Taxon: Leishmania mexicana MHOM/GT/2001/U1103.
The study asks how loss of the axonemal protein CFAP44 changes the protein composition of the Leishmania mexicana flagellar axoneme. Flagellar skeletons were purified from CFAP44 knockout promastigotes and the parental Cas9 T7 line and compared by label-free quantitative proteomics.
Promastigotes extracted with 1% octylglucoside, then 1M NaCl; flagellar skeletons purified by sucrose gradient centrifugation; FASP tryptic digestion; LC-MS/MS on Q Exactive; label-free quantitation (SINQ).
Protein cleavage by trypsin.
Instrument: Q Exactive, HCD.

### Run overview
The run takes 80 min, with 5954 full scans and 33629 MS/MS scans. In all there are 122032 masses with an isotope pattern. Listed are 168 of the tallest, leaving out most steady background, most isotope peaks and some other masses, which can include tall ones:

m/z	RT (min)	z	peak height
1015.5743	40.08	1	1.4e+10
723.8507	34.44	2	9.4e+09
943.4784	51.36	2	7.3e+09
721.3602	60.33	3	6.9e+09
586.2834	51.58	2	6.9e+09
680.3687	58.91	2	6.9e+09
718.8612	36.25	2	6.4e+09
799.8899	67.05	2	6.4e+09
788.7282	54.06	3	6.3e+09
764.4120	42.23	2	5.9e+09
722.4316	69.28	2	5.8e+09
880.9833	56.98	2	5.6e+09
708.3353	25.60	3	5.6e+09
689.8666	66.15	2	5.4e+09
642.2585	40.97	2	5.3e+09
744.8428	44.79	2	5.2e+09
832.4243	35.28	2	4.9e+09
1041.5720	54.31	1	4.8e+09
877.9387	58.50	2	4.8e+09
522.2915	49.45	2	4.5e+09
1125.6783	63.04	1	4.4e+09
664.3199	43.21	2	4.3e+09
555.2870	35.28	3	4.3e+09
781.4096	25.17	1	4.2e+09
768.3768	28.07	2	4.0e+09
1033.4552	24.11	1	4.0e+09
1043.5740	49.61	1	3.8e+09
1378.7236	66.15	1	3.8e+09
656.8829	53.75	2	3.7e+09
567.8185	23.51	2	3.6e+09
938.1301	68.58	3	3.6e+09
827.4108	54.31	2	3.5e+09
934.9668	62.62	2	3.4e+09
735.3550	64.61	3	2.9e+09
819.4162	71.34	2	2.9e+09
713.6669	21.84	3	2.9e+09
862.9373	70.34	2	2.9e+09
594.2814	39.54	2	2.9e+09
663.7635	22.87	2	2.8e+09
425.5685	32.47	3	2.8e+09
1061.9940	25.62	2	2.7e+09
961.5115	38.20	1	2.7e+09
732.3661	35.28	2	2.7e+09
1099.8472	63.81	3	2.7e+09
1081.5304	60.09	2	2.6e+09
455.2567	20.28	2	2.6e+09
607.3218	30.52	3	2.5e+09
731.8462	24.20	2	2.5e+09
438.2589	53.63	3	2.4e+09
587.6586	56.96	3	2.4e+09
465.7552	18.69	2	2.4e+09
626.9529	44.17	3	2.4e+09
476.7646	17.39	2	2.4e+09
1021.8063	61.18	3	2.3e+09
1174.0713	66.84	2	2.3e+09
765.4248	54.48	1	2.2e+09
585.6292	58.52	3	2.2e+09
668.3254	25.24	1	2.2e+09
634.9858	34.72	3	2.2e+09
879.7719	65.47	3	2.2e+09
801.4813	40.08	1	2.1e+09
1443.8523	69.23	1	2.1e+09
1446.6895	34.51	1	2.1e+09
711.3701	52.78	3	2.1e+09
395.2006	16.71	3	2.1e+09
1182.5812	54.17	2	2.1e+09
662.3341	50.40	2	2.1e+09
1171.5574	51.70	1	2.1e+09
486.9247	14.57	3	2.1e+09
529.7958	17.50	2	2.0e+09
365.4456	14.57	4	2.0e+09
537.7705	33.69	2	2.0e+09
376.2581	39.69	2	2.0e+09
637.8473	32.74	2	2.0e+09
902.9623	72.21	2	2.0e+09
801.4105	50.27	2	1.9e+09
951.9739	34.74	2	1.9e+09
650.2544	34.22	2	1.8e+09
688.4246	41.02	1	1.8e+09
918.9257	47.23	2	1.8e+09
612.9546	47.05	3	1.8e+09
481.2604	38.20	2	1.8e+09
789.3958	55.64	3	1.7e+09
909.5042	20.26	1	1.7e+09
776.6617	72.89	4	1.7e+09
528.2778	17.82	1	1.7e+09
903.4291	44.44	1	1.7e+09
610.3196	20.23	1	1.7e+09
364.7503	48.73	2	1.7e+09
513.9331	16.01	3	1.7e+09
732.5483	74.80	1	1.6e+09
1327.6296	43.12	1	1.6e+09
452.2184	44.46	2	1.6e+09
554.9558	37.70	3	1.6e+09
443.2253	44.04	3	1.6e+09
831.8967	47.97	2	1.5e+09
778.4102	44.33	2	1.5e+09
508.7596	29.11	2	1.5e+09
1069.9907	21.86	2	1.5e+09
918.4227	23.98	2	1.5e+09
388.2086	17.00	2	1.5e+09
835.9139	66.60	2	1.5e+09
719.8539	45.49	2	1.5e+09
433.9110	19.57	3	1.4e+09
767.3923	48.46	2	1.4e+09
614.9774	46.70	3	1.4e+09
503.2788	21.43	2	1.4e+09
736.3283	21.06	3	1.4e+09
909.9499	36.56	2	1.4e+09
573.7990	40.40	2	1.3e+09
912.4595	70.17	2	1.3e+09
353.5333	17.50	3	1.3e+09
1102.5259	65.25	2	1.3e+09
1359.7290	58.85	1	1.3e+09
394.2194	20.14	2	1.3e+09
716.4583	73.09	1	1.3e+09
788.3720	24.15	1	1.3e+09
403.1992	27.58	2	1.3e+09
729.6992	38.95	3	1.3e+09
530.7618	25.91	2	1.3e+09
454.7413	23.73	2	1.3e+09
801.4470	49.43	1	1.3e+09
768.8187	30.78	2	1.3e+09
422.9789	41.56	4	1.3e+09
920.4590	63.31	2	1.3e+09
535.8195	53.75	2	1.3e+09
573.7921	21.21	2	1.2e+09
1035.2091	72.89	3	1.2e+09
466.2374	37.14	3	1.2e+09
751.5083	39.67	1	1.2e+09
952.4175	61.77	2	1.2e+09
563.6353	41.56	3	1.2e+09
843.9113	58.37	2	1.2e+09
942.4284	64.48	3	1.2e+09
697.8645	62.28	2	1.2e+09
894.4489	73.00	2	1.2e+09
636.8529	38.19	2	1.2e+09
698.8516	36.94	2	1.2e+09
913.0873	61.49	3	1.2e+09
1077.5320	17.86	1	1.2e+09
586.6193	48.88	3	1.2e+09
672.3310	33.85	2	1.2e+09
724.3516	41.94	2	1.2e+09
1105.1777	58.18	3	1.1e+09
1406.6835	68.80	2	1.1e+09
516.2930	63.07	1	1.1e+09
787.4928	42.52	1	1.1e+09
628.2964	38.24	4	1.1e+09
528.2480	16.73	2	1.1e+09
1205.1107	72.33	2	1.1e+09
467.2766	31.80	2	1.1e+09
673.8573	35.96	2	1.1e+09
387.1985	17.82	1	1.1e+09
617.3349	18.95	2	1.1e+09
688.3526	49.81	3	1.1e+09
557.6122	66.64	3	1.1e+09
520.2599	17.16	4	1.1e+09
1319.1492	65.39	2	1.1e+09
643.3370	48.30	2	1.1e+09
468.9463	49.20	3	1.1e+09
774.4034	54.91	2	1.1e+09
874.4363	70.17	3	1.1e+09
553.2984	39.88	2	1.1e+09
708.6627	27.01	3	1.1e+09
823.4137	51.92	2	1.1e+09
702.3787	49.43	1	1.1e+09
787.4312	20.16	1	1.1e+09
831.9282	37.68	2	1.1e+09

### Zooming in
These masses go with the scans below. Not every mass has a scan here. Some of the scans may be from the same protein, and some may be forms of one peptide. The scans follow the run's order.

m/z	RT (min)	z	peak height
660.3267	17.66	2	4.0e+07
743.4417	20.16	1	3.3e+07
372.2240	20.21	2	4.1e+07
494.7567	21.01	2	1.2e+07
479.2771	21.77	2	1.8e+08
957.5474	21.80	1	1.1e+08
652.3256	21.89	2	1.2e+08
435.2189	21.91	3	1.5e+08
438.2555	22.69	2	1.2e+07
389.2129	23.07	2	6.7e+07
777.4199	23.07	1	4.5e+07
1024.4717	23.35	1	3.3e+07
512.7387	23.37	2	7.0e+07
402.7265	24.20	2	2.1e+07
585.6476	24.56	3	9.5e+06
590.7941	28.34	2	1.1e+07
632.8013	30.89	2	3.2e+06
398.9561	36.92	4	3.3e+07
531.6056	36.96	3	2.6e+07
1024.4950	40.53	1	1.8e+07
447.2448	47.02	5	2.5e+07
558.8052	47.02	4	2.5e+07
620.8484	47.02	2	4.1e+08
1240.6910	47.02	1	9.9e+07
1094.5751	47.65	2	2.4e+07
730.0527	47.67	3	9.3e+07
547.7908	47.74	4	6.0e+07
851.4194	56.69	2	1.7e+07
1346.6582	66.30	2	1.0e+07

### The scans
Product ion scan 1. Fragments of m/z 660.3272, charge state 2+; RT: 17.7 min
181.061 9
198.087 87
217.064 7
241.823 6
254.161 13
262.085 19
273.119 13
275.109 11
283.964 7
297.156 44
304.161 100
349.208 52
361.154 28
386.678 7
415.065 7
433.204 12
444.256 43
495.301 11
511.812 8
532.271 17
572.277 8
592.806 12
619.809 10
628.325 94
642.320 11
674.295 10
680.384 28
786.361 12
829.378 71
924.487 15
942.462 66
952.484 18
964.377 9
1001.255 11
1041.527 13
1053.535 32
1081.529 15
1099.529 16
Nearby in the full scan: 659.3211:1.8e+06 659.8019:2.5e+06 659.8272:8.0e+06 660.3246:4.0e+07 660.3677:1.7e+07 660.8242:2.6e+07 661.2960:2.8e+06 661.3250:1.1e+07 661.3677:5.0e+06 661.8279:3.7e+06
Marked peaks:
| m/z | ion |
|---|---|
| 304.16 | y2 +ER |
| 433.20 | y3 +E |
| 262.09 | b2 +M[+15.9949]N |
| 361.15 | b3 +V |
| 572.28 | y4-NH3 |
| 829.38 | y6-NH3 |
| 942.46 | y7-NH3 |
| 1041.53 | y8-NH3 |
| 198.09 | b2-CH4SO |
| 297.16 | b3-CH4SO |
| 952.48 | b8-CH4SO |
| 1081.53 | b9-CH4SO |
| 628.33 | parent-CH4SO(2+) |
Likeliest peptide: M[+15.9949]NVIQEREER (probable, 90%)
Protein: 40S ribosomal protein S4 (LMXM_13_1220, E9APE6)

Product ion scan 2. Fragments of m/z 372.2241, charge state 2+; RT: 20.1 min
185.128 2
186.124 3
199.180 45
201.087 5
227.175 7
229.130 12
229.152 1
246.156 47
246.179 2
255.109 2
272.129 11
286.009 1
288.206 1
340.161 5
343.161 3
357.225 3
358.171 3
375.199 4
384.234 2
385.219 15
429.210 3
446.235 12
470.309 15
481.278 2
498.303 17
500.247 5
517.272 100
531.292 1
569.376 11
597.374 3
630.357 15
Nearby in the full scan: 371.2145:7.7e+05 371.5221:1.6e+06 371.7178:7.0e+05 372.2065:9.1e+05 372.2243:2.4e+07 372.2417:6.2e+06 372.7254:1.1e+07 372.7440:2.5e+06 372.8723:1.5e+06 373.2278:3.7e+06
Marked peaks:
| m/z | ion |
|---|---|
| 246.16 | y2 +AR |
| 375.20 | y3 +E |
| 446.24 | y4 +A |
| 517.27 | y5 +A |
| 630.36 | y6 +I |
| 227.18 | b2 +LI |
| 229.13 | y2-NH3 |
| 358.17 | y3-NH3 |
| 429.21 | y4-NH3 |
| 500.25 | y5-NH3 |
| 199.18 | a2 |
| 185.13 | internal IA |
| 201.09 | internal AE |
| 343.16 | internal AAEA |
Likeliest peptide: LIAAEAR (secure, 98%)
Protein: 40S ribosomal protein S4 (LMXM_13_1220, E9APE6)

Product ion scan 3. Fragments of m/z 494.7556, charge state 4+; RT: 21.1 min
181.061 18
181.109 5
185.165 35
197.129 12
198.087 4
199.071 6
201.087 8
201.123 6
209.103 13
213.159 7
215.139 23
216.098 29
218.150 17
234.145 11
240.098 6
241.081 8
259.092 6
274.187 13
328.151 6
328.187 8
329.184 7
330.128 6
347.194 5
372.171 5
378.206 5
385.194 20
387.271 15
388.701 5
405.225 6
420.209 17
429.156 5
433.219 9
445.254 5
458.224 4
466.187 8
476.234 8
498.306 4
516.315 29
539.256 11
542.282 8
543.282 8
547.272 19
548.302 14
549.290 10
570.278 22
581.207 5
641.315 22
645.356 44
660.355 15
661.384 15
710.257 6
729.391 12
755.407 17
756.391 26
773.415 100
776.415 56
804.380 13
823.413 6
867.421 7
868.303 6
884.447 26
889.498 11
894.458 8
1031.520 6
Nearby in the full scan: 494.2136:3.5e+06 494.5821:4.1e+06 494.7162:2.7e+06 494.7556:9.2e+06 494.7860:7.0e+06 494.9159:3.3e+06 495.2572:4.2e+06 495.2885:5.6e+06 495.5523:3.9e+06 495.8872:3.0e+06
Marked peaks: no assignments
Likeliest peptide: not identified
Several fragments fit a peptide of similar m/z: EIAHHAYLAEEAK/3 at m/z 494.58, with y2 218.15, y3 347.19, y4 476.23, y5 547.27, y6 660.36, y8 894.46, y9 1031.52

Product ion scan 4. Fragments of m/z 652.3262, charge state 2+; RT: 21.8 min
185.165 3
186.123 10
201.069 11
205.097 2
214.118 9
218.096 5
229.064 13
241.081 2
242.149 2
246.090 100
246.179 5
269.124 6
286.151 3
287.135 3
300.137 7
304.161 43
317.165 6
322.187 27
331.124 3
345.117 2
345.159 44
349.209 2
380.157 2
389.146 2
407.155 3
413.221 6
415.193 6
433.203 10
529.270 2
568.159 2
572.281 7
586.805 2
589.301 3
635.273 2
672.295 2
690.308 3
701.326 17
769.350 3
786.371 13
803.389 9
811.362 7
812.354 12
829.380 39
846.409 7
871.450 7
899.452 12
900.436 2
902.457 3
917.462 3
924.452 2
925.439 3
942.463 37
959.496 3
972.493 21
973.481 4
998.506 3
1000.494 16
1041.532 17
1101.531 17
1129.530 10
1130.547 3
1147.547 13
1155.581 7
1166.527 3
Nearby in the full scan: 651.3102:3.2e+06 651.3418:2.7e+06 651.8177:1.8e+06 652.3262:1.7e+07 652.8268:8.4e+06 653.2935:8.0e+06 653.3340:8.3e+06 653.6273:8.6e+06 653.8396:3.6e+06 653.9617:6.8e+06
Against scan 1, this peptide measures about 16.00 Da lighter. Shared peaks include scan 1's y2 and y3. Moved by the same mass: scan 1's b2 to 246.09, b3 to 345.16.
Marked peaks:
| m/z | ion |
|---|---|
| 304.16 | y2 +ER |
| 433.20 | y3 +E |
| 589.30 | y4 +R |
| 846.41 | y6 +QE |
| 959.50 | y7 +I |
| 586.81 | y9(2+) +NV |
| 246.09 | b2 +MN |
| 345.16 | b3 +V |
| 871.45 | b7 |
| 1000.49 | b8 +E |
| 1129.53 | b9 +E |
| 286.15 | y2-H2O |
| 287.14 | y2-NH3 |
| 415.19 | y3-H2O |
| 572.28 | y4-NH3 |
| 701.33 | y5-NH3 |
| 829.38 | y6-NH3 |
| 942.46 | y7-NH3 |
| 1041.53 | y8-NH3 |
| 1155.58 | y9-NH3 |
| 229.06 | b2-NH3 |
| 218.10 | a2 |
| 317.17 | a3 |
| 972.49 | a8 |
| 1101.53 | a9 |
| 186.12 | internal NV-CO |
| 214.12 | internal NV |
| 242.15 | internal IQ |
Likeliest peptide: MNVIQEREER (secure, 99%)
Protein: 40S ribosomal protein S4 (LMXM_13_1220, E9APE6)

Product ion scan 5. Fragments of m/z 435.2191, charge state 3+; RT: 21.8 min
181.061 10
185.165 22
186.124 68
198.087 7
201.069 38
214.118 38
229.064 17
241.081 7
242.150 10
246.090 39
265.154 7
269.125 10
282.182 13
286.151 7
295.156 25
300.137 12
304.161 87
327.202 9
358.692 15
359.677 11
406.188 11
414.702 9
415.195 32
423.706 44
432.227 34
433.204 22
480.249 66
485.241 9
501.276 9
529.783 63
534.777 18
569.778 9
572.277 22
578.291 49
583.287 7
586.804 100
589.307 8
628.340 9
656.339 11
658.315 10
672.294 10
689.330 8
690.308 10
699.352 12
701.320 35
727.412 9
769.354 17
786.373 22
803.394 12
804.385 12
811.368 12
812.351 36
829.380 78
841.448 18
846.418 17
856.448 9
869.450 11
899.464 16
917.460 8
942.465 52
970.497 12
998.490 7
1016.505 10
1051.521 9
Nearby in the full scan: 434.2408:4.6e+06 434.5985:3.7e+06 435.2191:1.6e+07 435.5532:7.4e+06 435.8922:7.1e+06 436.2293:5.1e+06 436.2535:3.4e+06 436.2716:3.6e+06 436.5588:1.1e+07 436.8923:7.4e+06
The same neutral mass as scan 4, at another charge and at about the same time. The peaks in common include that scan's b2, y2, y3, y4 and y9(2+).
Marked peaks:
| m/z | ion |
|---|---|
| 304.16 | y2 +ER |
| 433.20 | y3 +E |
| 589.31 | y4 +R |
| 295.16 | y4(2+) |
| 359.68 | y5(2+) +E |
| 423.71 | y6(2+) +Q |
| 480.25 | y7(2+) +I |
| 529.78 | y8(2+) +V |
| 586.80 | y9(2+) +N |
| 246.09 | b2 +MN |
| 286.15 | y2-H2O |
| 415.20 | y3-H2O |
| 572.28 | y4-NH3 |
| 701.32 | y5-NH3 |
| 829.38 | y6-NH3 |
| 414.70 | y6-H2O(2+) |
| 942.47 | y7-NH3 |
| 578.29 | y9-NH3(2+) |
| 229.06 | b2-NH3 |
| 186.12 | internal NV-CO |
| 214.12 | internal NV |
| 242.15 | internal IQ |
| 327.20 | internal NVI |
Likeliest peptide: MNVIQEREER (secure, 99%)
Protein: 40S ribosomal protein S4 (LMXM_13_1220, E9APE6)

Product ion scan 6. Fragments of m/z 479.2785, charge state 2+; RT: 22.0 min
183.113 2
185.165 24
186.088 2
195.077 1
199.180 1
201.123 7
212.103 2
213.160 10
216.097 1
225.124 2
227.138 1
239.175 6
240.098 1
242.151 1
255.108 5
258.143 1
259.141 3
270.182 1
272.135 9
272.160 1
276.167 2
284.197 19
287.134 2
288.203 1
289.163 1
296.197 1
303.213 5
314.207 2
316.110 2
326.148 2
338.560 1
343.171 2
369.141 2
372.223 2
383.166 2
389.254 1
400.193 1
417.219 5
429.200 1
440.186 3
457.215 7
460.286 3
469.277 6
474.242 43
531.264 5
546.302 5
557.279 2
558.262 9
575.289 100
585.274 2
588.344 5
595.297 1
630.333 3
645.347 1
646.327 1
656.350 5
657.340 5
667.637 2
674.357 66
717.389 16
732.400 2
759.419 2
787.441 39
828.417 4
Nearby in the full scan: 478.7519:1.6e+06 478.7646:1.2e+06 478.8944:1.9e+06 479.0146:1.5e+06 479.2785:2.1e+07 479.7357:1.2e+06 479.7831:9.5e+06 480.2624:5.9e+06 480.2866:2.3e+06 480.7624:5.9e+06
Marked peaks:
| m/z | ion |
|---|---|
| 289.16 | y2 +NR |
| 417.22 | y4 +GA |
| 474.24 | y5 +G |
| 575.29 | y6 +T |
| 674.36 | y7 +V |
| 787.44 | y8 +I |
| 284.20 | b3 +AVI |
| 272.14 | y2-NH3 |
| 343.17 | y3-NH3 |
| 400.19 | y4-NH3 |
| 457.22 | y5-NH3 |
| 557.28 | y6-H2O |
| 558.26 | y6-NH3 |
| 656.35 | y7-H2O |
| 183.11 | internal VT-H2O |
| 185.17 | internal VI-CO |
| 186.09 | internal AN |
| 201.12 | internal VT |
| 213.16 | internal VI |
| 216.10 | internal TGG |
| 258.14 | internal VTG |
| 287.13 | internal TGGA |
| 296.20 | internal IVT-H2O |
| 314.21 | internal IVT |
Likeliest peptide: AVIVTGGANR (secure, 99%)
Protein: 40S ribosomal protein S4 (LMXM_13_1220, E9APE6)

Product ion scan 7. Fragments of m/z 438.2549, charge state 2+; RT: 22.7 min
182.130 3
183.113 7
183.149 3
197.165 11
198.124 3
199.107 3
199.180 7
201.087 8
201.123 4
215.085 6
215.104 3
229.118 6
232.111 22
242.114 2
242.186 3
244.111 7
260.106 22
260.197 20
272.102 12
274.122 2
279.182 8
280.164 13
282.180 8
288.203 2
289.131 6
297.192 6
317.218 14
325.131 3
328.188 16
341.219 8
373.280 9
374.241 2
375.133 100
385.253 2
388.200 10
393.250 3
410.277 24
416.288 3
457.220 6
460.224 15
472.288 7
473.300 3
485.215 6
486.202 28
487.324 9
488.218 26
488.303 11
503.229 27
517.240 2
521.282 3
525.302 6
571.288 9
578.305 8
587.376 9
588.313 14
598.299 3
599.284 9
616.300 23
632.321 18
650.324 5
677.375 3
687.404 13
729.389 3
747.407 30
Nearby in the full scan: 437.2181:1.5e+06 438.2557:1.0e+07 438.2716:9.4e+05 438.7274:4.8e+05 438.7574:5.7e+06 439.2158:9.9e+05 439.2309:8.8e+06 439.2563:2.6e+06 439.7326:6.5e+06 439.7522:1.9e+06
Marked peaks:
| m/z | ion |
|---|---|
| 260.20 | y2 +IK |
| 373.28 | y3 +L |
| 488.30 | y4 +D |
| 587.38 | y5 +V |
| 747.41 | y6 +C[+57.0215] |
| 289.13 | b2 +KC[+57.0215] |
| 388.20 | b3 +V |
| 503.23 | b4 +D |
| 616.30 | b5 +L |
| 729.39 | b6 +I |
| 242.19 | y2-H2O |
| 272.10 | b2-NH3 |
| 485.22 | b4-H2O |
| 486.20 | b4-NH3 |
| 598.30 | b5-H2O |
| 599.28 | b5-NH3 |
| 588.31 | a5 |
| 328.19 | internal VDL |
| 375.13 | internal C[+57.0215]VD |
| 488.22 | internal C[+57.0215]VDL |
Likeliest peptide: KC[+57.0215]VDLIK (secure, 99%)
Protein: 40S ribosomal protein S4 (LMXM_13_1220, E9APE6)

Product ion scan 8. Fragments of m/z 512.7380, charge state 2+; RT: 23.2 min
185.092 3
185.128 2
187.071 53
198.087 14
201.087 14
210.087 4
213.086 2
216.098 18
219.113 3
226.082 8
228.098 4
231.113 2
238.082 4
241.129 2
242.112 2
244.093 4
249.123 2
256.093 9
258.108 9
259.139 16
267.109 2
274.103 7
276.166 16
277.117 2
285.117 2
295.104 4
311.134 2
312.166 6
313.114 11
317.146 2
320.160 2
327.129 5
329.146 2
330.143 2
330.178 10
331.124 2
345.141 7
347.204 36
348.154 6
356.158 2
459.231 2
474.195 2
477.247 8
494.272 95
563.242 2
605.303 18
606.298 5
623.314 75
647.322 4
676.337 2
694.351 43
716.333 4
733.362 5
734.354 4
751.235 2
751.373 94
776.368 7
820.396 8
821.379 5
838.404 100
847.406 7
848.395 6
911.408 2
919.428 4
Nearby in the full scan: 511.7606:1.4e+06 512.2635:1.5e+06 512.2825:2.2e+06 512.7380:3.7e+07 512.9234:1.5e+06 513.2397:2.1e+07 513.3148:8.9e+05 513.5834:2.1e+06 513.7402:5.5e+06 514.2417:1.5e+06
Marked peaks:
| m/z | ion |
|---|---|
| 276.17 | y2 +TR |
| 347.20 | y3 +A |
| 494.27 | y4 +F |
| 623.31 | y5 +E |
| 694.35 | y6 +A |
| 751.37 | y7 +G |
| 838.40 | y8 +S |
| 187.07 | b2 +DA |
| 274.10 | b3 +S |
| 331.12 | b4 +G |
| 259.14 | y2-NH3 |
| 330.18 | y3-NH3 |
| 477.25 | y4-NH3 |
| 605.30 | y5-H2O |
| 676.34 | y6-H2O |
| 733.36 | y7-H2O |
| 820.40 | y8-H2O |
| 821.38 | y8-NH3 |
| 256.09 | b3-H2O |
| 313.11 | b4-H2O |
| 198.09 | internal ASG-H2O |
| 201.09 | internal AE |
| 216.10 | internal ASG |
| 219.11 | internal FA |
| 249.12 | internal EF-CO |
| 258.11 | internal GAE |
| 277.12 | internal EF |
| 320.16 | internal FAT |
| 330.14 | internal AEF-H2O |
| 345.14 | internal SGAE |
| 348.15 | internal AEF |
Likeliest peptide: DASGAEFATR (secure, 99%)
Protein: 40S ribosomal protein S4 (LMXM_13_1220, E9APE6)

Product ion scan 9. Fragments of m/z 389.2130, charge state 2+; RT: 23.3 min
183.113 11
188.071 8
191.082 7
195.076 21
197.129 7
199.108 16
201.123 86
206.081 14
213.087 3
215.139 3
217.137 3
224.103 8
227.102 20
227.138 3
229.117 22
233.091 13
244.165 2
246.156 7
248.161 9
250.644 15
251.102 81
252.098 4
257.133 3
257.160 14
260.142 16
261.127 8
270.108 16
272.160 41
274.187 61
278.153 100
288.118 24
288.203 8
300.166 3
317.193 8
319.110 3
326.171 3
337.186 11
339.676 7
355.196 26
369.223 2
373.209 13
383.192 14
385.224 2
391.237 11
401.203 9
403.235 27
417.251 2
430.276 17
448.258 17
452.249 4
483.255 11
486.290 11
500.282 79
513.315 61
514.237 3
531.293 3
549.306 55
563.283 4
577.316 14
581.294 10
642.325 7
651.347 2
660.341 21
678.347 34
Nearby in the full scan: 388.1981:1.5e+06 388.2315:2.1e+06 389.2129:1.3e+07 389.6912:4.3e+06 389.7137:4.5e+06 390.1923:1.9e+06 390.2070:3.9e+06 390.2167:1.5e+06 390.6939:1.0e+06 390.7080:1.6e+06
Marked peaks:
| m/z | ion |
|---|---|
| 248.16 | y2 +TK |
| 452.25 | y4 +GF |
| 581.29 | y5 +E |
| 678.35 | y6 +P |
| 339.68 | y6(2+) |
| 197.13 | b2 +VP |
| 326.17 | b3 +E |
| 383.19 | b4 +G |
| 563.28 | y5-H2O |
| 660.34 | y6-H2O |
| 355.20 | a4 |
Likeliest peptide: VPEGFTK (probable, 85%); VETGIMK (outside chance, 10%)
Protein: Ubiquitin-like 1-activating enzyme E1A (LMXM_34_3060, E9B6I5)

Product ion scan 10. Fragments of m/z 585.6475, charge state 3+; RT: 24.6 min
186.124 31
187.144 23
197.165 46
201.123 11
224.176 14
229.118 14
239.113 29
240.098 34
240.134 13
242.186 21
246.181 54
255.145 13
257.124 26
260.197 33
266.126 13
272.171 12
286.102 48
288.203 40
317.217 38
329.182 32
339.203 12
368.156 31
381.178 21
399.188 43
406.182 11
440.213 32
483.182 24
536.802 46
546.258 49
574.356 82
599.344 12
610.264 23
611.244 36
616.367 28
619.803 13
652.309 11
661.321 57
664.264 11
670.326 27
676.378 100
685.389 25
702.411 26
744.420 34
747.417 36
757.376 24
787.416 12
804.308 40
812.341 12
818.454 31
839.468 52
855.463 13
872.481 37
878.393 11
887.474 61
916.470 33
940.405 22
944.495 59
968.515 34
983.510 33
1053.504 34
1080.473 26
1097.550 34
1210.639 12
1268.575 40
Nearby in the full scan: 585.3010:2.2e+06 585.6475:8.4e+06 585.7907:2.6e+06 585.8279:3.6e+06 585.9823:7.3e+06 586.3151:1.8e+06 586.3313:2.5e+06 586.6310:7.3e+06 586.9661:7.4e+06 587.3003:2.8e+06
Marked peaks:
| m/z | ion |
|---|---|
| 246.18 | y2 +VK |
| 317.22 | y3 +A |
| 574.36 | y6 +GTV |
| 702.41 | y7 +Q |
| 839.47 | y8 +H |
| 968.52 | y9 +E |
| 1097.55 | y10 +E |
| 1210.64 | y11 +I |
| 757.38 | y14(2+) +DST |
| 242.19 | b2 +KL |
| 787.42 | b7 |
| 916.47 | b8 +E |
| 1053.50 | b9 +H |
| 619.80 | b11(2+) +QG |
| 670.33 | b12(2+) +T |
| 685.39 | y7-NH3 |
| 224.18 | b2-H2O |
| 339.20 | b3-H2O |
| 661.32 | b12-H2O(2+) |
| 329.18 | internal GTVA |
Likeliest peptide: KLDSTIEEHQGTVAVK (secure, 99%)
Protein: methionine--tRNA ligase (LMXM_21_0810, E9AV49)

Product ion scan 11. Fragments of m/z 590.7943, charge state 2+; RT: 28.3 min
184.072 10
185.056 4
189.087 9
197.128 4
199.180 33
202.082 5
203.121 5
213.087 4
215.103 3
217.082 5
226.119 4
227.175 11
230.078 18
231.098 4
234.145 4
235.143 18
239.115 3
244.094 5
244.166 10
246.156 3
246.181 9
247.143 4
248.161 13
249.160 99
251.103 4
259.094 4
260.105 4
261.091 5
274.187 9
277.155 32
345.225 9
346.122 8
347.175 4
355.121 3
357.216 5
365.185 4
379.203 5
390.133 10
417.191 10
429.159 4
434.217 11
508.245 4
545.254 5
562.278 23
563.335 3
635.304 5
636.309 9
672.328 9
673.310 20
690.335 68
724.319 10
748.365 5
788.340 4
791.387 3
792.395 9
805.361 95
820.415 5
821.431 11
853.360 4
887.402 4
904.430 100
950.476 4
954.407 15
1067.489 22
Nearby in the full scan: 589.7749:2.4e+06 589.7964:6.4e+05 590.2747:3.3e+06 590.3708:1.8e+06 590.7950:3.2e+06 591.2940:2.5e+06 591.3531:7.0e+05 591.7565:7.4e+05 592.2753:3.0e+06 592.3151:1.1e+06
Marked peaks:
| m/z | ion |
|---|---|
| 274.19 | y2 +VR |
| 434.22 | y3 +C[+57.0215] |
| 562.28 | y4 +Q |
| 690.34 | y5 +Q |
| 805.36 | y6 +D |
| 904.43 | y7 +V |
| 1067.49 | y8 +Y |
| 277.16 | b2 +LY |
| 417.19 | y3-NH3 |
| 545.25 | y4-NH3 |
| 673.31 | y5-NH3 |
| 788.34 | y6-NH3 |
| 887.40 | y7-NH3 |
| 249.16 | a2 |
| 215.10 | internal VD |
| 244.09 | internal DQ |
| 260.11 | internal C[+57.0215]V |
Likeliest peptide: LYVDQQC[+57.0215]VR (secure, 99%)
Protein: Ubiquitin-like 1-activating enzyme E1A (LMXM_34_3060, E9B6I5)

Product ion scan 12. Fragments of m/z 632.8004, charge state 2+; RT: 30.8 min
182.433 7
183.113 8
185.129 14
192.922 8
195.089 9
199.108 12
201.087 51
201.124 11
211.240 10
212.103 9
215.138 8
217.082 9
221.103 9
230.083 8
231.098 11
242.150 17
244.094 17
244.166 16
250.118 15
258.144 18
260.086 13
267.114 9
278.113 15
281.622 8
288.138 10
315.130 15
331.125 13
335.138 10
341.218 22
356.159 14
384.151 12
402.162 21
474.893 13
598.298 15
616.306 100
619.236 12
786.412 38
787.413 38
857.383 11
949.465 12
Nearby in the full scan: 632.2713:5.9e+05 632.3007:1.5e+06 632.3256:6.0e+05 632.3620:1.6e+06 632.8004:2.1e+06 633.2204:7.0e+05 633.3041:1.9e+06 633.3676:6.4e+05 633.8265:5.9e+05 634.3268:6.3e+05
Marked peaks:
| m/z | ion |
|---|---|
| 616.31 | y5 |
| 786.41 | y7 +GI |
| 201.09 | b2 +AE |
| 315.13 | b3 +N |
| 598.30 | y5-H2O |
| 787.41 | y7 isotope |
Likeliest peptide: AENYGIPTQDR with an M+1 precursor (favoured, 75%); something else (outside chance, 25%)
Protein: Ubiquitin-like 1-activating enzyme E1A (LMXM_34_3060, E9B6I5), if the peptide is right

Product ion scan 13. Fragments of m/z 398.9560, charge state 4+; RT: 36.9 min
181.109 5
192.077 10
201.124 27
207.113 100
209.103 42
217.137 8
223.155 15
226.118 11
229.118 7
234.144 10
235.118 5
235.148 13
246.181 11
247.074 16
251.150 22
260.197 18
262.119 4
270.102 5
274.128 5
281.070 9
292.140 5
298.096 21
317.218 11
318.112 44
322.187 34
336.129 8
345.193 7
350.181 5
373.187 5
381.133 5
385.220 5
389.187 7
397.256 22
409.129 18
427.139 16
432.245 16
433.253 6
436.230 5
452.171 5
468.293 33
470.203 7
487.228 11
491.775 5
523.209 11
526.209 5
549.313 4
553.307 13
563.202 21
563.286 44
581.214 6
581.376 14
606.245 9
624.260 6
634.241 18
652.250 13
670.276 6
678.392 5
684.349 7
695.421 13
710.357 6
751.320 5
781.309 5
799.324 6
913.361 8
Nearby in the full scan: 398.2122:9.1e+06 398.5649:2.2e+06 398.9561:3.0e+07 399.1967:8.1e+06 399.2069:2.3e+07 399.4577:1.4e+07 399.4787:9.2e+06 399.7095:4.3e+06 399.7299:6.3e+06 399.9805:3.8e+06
Marked peaks:
| m/z | ion |
|---|---|
| 260.20 | y2 +LK |
| 397.26 | y3 +H |
| 468.29 | y4 +A |
| 581.38 | y5 +I |
| 695.42 | y6 +N |
| 229.12 | b2 +VE |
| 526.21 | b4 +C[+57.0215]H |
| 751.32 | b7 +PGA |
| 678.39 | y6-NH3 |
| 201.12 | a2 |
Likeliest peptide: VEC[+57.0215]HPGAFNIAHLK (secure, 99%)
Protein: 40S ribosomal protein S4 (LMXM_13_1220, E9APE6)

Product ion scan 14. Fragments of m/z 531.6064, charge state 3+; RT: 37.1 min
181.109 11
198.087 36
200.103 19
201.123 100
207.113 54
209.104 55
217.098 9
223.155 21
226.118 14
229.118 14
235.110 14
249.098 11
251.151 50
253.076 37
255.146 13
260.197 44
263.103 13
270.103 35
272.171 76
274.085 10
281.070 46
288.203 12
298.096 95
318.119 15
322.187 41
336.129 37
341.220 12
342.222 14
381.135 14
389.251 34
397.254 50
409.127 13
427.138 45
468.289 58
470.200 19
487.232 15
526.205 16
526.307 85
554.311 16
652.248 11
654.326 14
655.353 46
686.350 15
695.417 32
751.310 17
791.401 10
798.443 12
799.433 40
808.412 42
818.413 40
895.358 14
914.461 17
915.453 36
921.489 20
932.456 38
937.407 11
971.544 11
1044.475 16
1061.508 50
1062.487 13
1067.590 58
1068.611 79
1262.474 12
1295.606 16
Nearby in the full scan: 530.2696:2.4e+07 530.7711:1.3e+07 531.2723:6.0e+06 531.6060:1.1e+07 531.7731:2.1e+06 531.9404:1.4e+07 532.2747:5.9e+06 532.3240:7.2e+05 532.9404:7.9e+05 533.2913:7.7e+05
Same neutral mass as scan 13, at another charge and at about the same time. The peaks in common include that scan's b2, b4, b7, y2, y3, y4 and y6.
Marked peaks:
| m/z | ion |
|---|---|
| 260.20 | y2 +LK |
| 397.25 | y3 +H |
| 468.29 | y4 +A |
| 695.42 | y6 +NI |
| 1067.59 | y10 |
| 229.12 | b2 +VE |
| 526.21 | b4 +C[+57.0215]H |
| 751.31 | b7 +PGA |
| 201.12 | a2 |
| 226.12 | internal PGA |
| 322.19 | internal IAH |
| 409.13 | internal EC[+57.0215]H-H2O |
| 427.14 | internal EC[+57.0215]H |
Likeliest peptide: VEC[+57.0215]HPGAFNIAHLK (secure, 99%)
Protein: 40S ribosomal protein S4 (LMXM_13_1220, E9APE6)
Probable co-eluting peptide: VAQSFENYEHTLR/3 at m/z 531.93, with y2 288.20, y3 389.25, y4 526.31, y5 655.35, y6 818.41, y7 932.46

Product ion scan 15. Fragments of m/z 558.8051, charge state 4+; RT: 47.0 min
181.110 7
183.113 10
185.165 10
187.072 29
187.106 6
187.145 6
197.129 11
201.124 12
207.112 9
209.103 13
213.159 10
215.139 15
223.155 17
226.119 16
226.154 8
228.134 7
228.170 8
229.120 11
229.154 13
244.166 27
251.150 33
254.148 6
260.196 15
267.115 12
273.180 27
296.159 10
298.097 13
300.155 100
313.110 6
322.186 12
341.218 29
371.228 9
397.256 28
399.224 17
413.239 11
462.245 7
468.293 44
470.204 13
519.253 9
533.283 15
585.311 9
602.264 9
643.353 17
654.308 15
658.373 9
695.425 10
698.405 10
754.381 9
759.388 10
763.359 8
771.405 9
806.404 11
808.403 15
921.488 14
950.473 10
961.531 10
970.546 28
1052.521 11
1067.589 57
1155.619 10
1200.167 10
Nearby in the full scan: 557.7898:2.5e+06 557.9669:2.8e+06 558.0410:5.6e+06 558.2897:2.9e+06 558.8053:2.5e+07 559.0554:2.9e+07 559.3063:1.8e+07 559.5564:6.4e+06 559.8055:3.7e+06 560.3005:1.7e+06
Relative to scan 14, this peptide measures about 639.39 Da heavier. Recurring here: scan 14's y2, y3, y4, y6 and y10.
Marked peaks:
| m/z | ion |
|---|---|
| 260.20 | y2 +LK |
| 397.26 | y3 +H |
| 468.29 | y4 +A |
| 695.43 | y6 +NI |
| 970.55 | y9 +GAF |
| 1067.59 | y10 +P |
| 300.16 | b3 +IGE |
| 413.24 | b4 +I |
| 226.12 | internal PGA |
| 322.19 | internal IAH |
| 399.22 | internal GEIV |
Likeliest peptide: IGEIVKVEC[+57.0215]HPGAFNIAHLK (probable, 90%)
Protein: 40S ribosomal protein S4 (LMXM_13_1220, E9APE6)

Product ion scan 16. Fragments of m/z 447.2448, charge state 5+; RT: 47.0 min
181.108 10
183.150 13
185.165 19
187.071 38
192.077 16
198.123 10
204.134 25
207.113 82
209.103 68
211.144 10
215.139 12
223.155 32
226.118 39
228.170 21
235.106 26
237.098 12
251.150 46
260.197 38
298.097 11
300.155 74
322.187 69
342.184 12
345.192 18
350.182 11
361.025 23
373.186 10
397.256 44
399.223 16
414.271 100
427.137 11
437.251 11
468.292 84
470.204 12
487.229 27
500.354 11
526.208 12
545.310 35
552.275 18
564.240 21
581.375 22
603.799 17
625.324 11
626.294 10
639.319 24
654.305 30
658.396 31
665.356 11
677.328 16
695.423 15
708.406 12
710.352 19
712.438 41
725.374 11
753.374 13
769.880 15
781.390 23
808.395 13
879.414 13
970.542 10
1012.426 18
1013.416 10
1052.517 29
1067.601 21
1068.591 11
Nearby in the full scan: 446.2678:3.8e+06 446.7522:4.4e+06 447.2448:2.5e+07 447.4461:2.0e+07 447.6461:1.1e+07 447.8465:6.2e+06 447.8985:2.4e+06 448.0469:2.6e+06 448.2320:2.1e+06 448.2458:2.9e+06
Same neutral mass as scan 15, in a different charge state and at about the same time. Shared peaks include that scan's b3, y2, y3, y4, y6, y9 and y10.
Marked peaks:
| m/z | ion |
|---|---|
| 260.20 | y2 +LK |
| 397.26 | y3 +H |
| 468.29 | y4 +A |
| 581.38 | y5 +I |
| 695.42 | y6 +N |
| 970.54 | y9 +GAF |
| 1067.60 | y10 +P |
| 300.16 | b3 +IGE |
Likeliest peptide: IGEIVKVEC[+57.0215]HPGAFNIAHLK (probable, 90%)
Protein: 40S ribosomal protein S4 (LMXM_13_1220, E9APE6)

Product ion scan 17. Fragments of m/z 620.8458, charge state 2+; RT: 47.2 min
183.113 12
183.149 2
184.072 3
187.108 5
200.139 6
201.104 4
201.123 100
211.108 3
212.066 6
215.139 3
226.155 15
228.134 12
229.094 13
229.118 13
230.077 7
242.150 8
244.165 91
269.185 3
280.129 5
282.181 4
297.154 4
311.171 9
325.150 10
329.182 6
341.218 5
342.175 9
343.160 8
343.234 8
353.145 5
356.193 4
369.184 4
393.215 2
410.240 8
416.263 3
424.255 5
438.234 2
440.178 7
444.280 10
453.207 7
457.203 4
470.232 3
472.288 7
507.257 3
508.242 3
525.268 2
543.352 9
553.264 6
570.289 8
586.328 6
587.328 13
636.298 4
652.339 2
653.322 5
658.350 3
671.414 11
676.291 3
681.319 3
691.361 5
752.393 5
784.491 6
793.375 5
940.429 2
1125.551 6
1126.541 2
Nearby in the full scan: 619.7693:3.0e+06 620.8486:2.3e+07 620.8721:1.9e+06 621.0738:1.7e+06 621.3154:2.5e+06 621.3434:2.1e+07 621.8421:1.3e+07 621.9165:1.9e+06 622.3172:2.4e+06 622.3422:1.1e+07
Marked peaks:
| m/z | ion |
|---|---|
| 244.17 | y2 +PK |
| 343.23 | y3 +V |
| 444.28 | y4 +T |
| 543.35 | y5 +V |
| 671.41 | y6 +Q |
| 784.49 | y7 +L |
| 229.12 | b2 +DL |
| 343.16 | b3 +N |
| 457.20 | b4 +N |
| 570.29 | b5 +L |
| 226.16 | y2-H2O |
| 211.11 | b2-H2O |
| 325.15 | b3-H2O |
| 440.18 | b4-NH3 |
| 553.26 | b5-NH3 |
| 681.32 | b6-NH3 |
| 201.12 | a2 |
| 200.14 | internal LN-CO |
| 228.13 | internal LN |
| 229.09 | internal NN |
| 242.15 | internal LQ |
| 311.17 | internal QVT-H2O |
| 329.18 | internal QVT |
| 341.22 | internal LQV |
| 342.18 | internal LNN |
| 356.19 | internal NLQ |
| 470.23 | internal NNLQ |
Likeliest peptide: DLNNLQVTVPK (probable, 90%)
Protein: 40S ribosomal protein S4 (LMXM_13_1220, E9APE6)

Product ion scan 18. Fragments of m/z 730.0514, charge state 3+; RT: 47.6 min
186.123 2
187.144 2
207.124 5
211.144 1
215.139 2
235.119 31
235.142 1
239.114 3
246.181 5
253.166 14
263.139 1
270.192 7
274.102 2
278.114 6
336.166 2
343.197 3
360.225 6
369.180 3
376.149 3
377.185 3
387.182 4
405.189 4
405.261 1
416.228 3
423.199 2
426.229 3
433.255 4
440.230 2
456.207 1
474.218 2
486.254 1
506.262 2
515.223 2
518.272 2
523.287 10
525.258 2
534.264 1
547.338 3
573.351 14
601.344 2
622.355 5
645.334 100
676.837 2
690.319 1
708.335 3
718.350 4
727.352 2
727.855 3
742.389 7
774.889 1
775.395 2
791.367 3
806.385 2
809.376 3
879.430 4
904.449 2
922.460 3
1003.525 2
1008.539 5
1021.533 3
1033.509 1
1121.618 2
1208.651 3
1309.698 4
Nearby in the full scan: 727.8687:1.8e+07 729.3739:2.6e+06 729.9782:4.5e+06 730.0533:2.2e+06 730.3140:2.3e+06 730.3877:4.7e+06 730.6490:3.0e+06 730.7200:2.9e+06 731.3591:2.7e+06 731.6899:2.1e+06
Marked peaks:
| m/z | ion |
|---|---|
| 246.18 | y2 +VK |
| 360.23 | y3 +N |
| 523.29 | y4 +Y |
| 622.36 | y5 +V |
| 1008.54 | y9 |
| 1121.62 | y10 +I |
| 1208.65 | y11 +S |
| 1309.70 | y12 +T |
| 270.19 | b2 +IR |
| 433.26 | b3 +Y |
| 645.33 | b5 +PD |
| 742.39 | b6 +P |
| 440.23 | b7(2+) +H |
| 534.26 | b9(2+) +TS |
| 676.84 | b12(2+) +IGD |
| 727.35 | b13(2+) +T |
| 343.20 | y3-NH3 |
| 506.26 | y4-NH3 |
| 253.17 | b2-NH3 |
| 416.23 | b3-NH3 |
| 525.26 | b9-H2O(2+) |
| 718.35 | b13-H2O(2+) |
| 774.89 | b14-H2O(2+) |
| 405.26 | a3 |
| 187.14 | internal TI-CO |
| 207.12 | internal PH-CO |
| 215.14 | internal TI |
| 235.12 | internal PH |
| 235.14 | internal VY-CO |
| 239.11 | internal HT |
| 263.14 | internal VY |
| 274.10 | internal GDT |
| 278.11 | internal YN |
| 336.17 | internal PHT |
| 376.15 | internal YPD |
| 377.19 | internal VYN |
| 423.20 | internal PHTS |
| 727.86 | b13(2+) isotope |
| 775.40 | b14-H2O(2+) isotope |
Likeliest peptide: IRYPDPHTSIGDTIVYNVK (secure, 99%)
Protein: 40S ribosomal protein S4 (LMXM_13_1220, E9APE6)

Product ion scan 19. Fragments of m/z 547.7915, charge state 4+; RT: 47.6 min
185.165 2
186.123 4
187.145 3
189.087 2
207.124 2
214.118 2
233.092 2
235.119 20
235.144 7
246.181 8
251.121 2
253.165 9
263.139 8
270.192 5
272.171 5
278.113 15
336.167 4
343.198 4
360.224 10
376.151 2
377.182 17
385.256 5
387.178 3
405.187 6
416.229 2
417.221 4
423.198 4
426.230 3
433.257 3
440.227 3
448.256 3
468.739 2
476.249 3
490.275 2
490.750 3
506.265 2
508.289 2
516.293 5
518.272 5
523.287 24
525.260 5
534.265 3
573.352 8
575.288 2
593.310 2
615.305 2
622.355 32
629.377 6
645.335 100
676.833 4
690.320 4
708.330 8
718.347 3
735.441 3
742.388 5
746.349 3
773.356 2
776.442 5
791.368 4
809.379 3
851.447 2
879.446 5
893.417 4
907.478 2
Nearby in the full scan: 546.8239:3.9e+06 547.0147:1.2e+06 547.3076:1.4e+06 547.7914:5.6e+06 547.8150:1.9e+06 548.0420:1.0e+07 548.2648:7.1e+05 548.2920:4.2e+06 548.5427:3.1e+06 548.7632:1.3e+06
The same neutral mass as scan 18, in a different charge state and at about the same time. The peaks in common include scan 18's b6, b7(2+), b9(2+), b12(2+), y2, y3, y4 and y5.
Marked peaks:
| m/z | ion |
|---|---|
| 246.18 | y2 +VK |
| 360.22 | y3 +N |
| 523.29 | y4 +Y |
| 622.36 | y5 +V |
| 735.44 | y6 +I |
| 270.19 | b2 +IR |
| 433.26 | b3 +Y |
| 645.34 | b5 +PD |
| 742.39 | b6 +P |
| 879.45 | b7 +H |
| 440.23 | b7(2+) |
| 490.75 | b8(2+) +T |
| 534.27 | b9(2+) +S |
| 676.83 | b12(2+) +IGD |
| 343.20 | y3-NH3 |
| 506.27 | y4-NH3 |
| 253.17 | b2-NH3 |
| 416.23 | b3-NH3 |
| 525.26 | b9-H2O(2+) |
| 718.35 | b13-H2O(2+) |
| 851.45 | a7 |
| 186.12 | internal NV-CO |
| 207.12 | internal PH-CO |
| 214.12 | internal NV |
| 235.12 | internal PH |
| 235.14 | internal VY-CO |
| 263.14 | internal VY |
| 278.11 | internal YN |
| 336.17 | internal PHT |
| 376.15 | internal YPD |
| 377.18 | internal VYN |
| 423.20 | internal PHTS |
| 476.25 | internal VYNV |
Likeliest peptide: IRYPDPHTSIGDTIVYNVK (secure, 99%)
Protein: 40S ribosomal protein S4 (LMXM_13_1220, E9APE6)
Probable co-eluting peptide: TSMFLVGNAR/2 at m/z 548.28, with b2 189.09, y4 417.22, y6 629.38, y7 776.44, y8 907.48

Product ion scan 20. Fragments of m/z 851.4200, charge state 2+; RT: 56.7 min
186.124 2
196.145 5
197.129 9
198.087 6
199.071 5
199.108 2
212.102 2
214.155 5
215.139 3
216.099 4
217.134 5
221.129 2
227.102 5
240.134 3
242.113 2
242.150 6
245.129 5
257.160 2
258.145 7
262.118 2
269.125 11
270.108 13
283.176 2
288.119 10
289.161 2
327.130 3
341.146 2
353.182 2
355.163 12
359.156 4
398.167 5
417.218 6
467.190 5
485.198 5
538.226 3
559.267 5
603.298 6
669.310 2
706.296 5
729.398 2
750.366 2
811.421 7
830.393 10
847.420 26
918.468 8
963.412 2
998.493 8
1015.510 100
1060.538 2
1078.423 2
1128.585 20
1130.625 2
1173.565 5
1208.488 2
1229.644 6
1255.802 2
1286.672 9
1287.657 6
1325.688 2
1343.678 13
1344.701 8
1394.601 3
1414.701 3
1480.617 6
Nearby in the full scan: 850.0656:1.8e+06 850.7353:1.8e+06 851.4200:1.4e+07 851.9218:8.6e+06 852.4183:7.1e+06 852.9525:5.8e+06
Marked peaks:
| m/z | ion |
|---|---|
| 289.16 | y2 +NR |
| 417.22 | y3 +Q |
| 603.30 | y4 +W |
| 750.37 | y5 +F |
| 847.42 | y6 +P |
| 918.47 | y7 +A |
| 1015.51 | y8 +P |
| 1128.59 | y9 +L |
| 1229.64 | y10 +T |
| 1286.67 | y11 +G |
| 1343.68 | y12 +G |
| 1414.70 | y13 +A |
| 288.12 | b3 +ASE |
| 359.16 | b4 +A |
| 830.39 | y6-NH3 |
| 998.49 | y8-NH3 |
| 1325.69 | y12-H2O |
| 270.11 | b3-H2O |
| 341.15 | b4-H2O |
| 398.17 | b5-H2O |
| 669.31 | b8-H2O |
| 197.13 | internal TL-H2O |
| 198.09 | internal GGT-H2O |
| 215.14 | internal TL |
| 216.10 | internal GGT |
| 217.13 | internal PF-CO |
| 245.13 | internal PF |
| 559.27 | internal PFWQ |
Likeliest peptide: ASEAGGTLPAPFWQNR (secure, 99%)
Protein: Ubiquitin-like 1-activating enzyme E1A (LMXM_34_3060, E9B6I5)

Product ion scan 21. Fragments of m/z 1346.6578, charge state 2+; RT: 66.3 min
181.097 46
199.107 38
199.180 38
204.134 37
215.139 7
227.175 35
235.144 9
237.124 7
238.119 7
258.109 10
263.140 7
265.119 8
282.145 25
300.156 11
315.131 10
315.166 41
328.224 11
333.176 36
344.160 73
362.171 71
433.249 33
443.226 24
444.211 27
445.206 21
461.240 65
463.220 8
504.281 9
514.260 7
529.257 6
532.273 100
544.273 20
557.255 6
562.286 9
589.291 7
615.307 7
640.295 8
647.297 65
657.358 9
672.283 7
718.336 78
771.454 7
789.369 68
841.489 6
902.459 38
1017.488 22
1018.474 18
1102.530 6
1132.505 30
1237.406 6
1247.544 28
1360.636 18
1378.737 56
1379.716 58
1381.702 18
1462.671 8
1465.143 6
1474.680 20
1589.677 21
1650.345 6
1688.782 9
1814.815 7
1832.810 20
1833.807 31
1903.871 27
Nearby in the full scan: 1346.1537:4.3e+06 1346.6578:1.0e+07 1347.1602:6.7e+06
Marked peaks:
| m/z | ion |
|---|---|
| 204.13 | y2 +GK |
| 333.18 | y3 +E |
| 461.24 | y4 +Q |
| 532.27 | y5 +A |
| 647.30 | y6 +D |
| 718.34 | y7 +A |
| 789.37 | y8 +A |
| 902.46 | y9 +L |
| 1017.49 | y10 +D |
| 1132.51 | y11 +D |
| 1247.54 | y12 +D |
| 1360.64 | y13 +L |
| 1474.68 | y14 +N |
| 1589.68 | y15 +D |
| 1688.78 | y16 +V |
| 1832.81 | y18 +GS |
| 1903.87 | y19 +A |
| 227.18 | b2 +LL |
| 328.22 | b3 +T |
| 315.17 | y3-H2O |
| 443.23 | y4-H2O |
| 444.21 | y4-NH3 |
| 514.26 | y5-H2O |
| 1814.82 | y18-H2O |
| 841.49 | b8-H2O |
| 199.18 | a2 |
| 181.10 | internal TP-H2O |
| 199.11 | internal TP |
| 215.14 | internal LT |
| 235.14 | internal YV-CO |
| 237.12 | internal TY-CO |
| 258.11 | internal QE |
| 263.14 | internal YV |
| 265.12 | internal TY |
| 282.15 | internal TPT-H2O |
| 300.16 | internal TPT |
| 315.13 | internal DAQ |
| 344.16 | internal PTY-H2O |
| 362.17 | internal PTY |
| 463.22 | internal TPTY |
| 1833.81 | y18 isotope |
Likeliest peptide: LLTPTYVAGSVDNLDDDLAADAQEGK with an M+1 precursor (secure, 99%)
Protein: Ubiquitin-like 1-activating enzyme E1A (LMXM_34_3060, E9B6I5)

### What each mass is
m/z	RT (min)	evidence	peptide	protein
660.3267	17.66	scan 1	M[+15.9949]NVIQEREER	40S ribosomal protein S4 (E9APE6)
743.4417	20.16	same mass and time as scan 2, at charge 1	LIAAEAR	40S ribosomal protein S4 (E9APE6)
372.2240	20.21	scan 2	LIAAEAR	40S ribosomal protein S4 (E9APE6)
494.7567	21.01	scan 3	no label	-
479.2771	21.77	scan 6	AVIVTGGANR	40S ribosomal protein S4 (E9APE6)
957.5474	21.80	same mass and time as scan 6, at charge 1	AVIVTGGANR	40S ribosomal protein S4 (E9APE6)
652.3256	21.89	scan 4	MNVIQEREER	40S ribosomal protein S4 (E9APE6)
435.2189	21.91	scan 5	MNVIQEREER	40S ribosomal protein S4 (E9APE6)
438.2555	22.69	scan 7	KC[+57.0215]VDLIK	40S ribosomal protein S4 (E9APE6)
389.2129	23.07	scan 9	VPEGFTK	Ubiquitin-like 1-activating enzyme E1A (E9B6I5)
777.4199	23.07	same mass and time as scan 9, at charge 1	VPEGFTK	Ubiquitin-like 1-activating enzyme E1A (E9B6I5)
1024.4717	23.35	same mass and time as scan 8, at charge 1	DASGAEFATR	40S ribosomal protein S4 (E9APE6)
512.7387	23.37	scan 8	DASGAEFATR	40S ribosomal protein S4 (E9APE6)
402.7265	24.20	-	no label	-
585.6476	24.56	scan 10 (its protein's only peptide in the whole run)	KLDSTIEEHQGTVAVK	methionine--tRNA ligase (E9AV49) (rests on one peptide)
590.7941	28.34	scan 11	LYVDQQC[+57.0215]VR	Ubiquitin-like 1-activating enzyme E1A (E9B6I5)
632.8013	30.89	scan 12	AENYGIPTQDR with an M+1 precursor (uncertain)	Ubiquitin-like 1-activating enzyme E1A (E9B6I5), if the peptide is right
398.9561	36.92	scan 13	VEC[+57.0215]HPGAFNIAHLK	40S ribosomal protein S4 (E9APE6)
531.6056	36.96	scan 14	VEC[+57.0215]HPGAFNIAHLK	40S ribosomal protein S4 (E9APE6)
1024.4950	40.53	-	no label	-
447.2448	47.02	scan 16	IGEIVKVEC[+57.0215]HPGAFNIAHLK	40S ribosomal protein S4 (E9APE6)
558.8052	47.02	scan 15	IGEIVKVEC[+57.0215]HPGAFNIAHLK	40S ribosomal protein S4 (E9APE6)
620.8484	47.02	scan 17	DLNNLQVTVPK	40S ribosomal protein S4 (E9APE6)
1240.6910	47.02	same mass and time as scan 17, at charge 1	DLNNLQVTVPK	40S ribosomal protein S4 (E9APE6)
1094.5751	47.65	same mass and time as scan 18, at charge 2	IRYPDPHTSIGDTIVYNVK	40S ribosomal protein S4 (E9APE6)
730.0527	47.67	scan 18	IRYPDPHTSIGDTIVYNVK	40S ribosomal protein S4 (E9APE6)
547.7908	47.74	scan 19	IRYPDPHTSIGDTIVYNVK	40S ribosomal protein S4 (E9APE6)
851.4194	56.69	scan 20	ASEAGGTLPAPFWQNR	Ubiquitin-like 1-activating enzyme E1A (E9B6I5)
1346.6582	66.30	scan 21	LLTPTYVAGSVDNLDDDLAADAQEGK with an M+1 precursor	Ubiquitin-like 1-activating enzyme E1A (E9B6I5)

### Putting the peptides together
- Scans 1, 2, 4, 5, 6, 7, 8, 13, 14, 15, 16, 17, 18 and 19: 9 peptides of 40S ribosomal protein S4 (LMXM_13_1220, E9APE6). These scans cover residues 301-319, 322-328, 334-343, 346-375, 385-395 and 401-417 of its 430 residues.
- Scans 9, 11, 20 and 21: 4 peptides of Ubiquitin-like 1-activating enzyme E1A (LMXM_34_3060, E9B6I5). These scans cover residues 600-608, 848-873, 1026-1032 and 1104-1119 of its 1154 residues. Scan 12 may belong here too.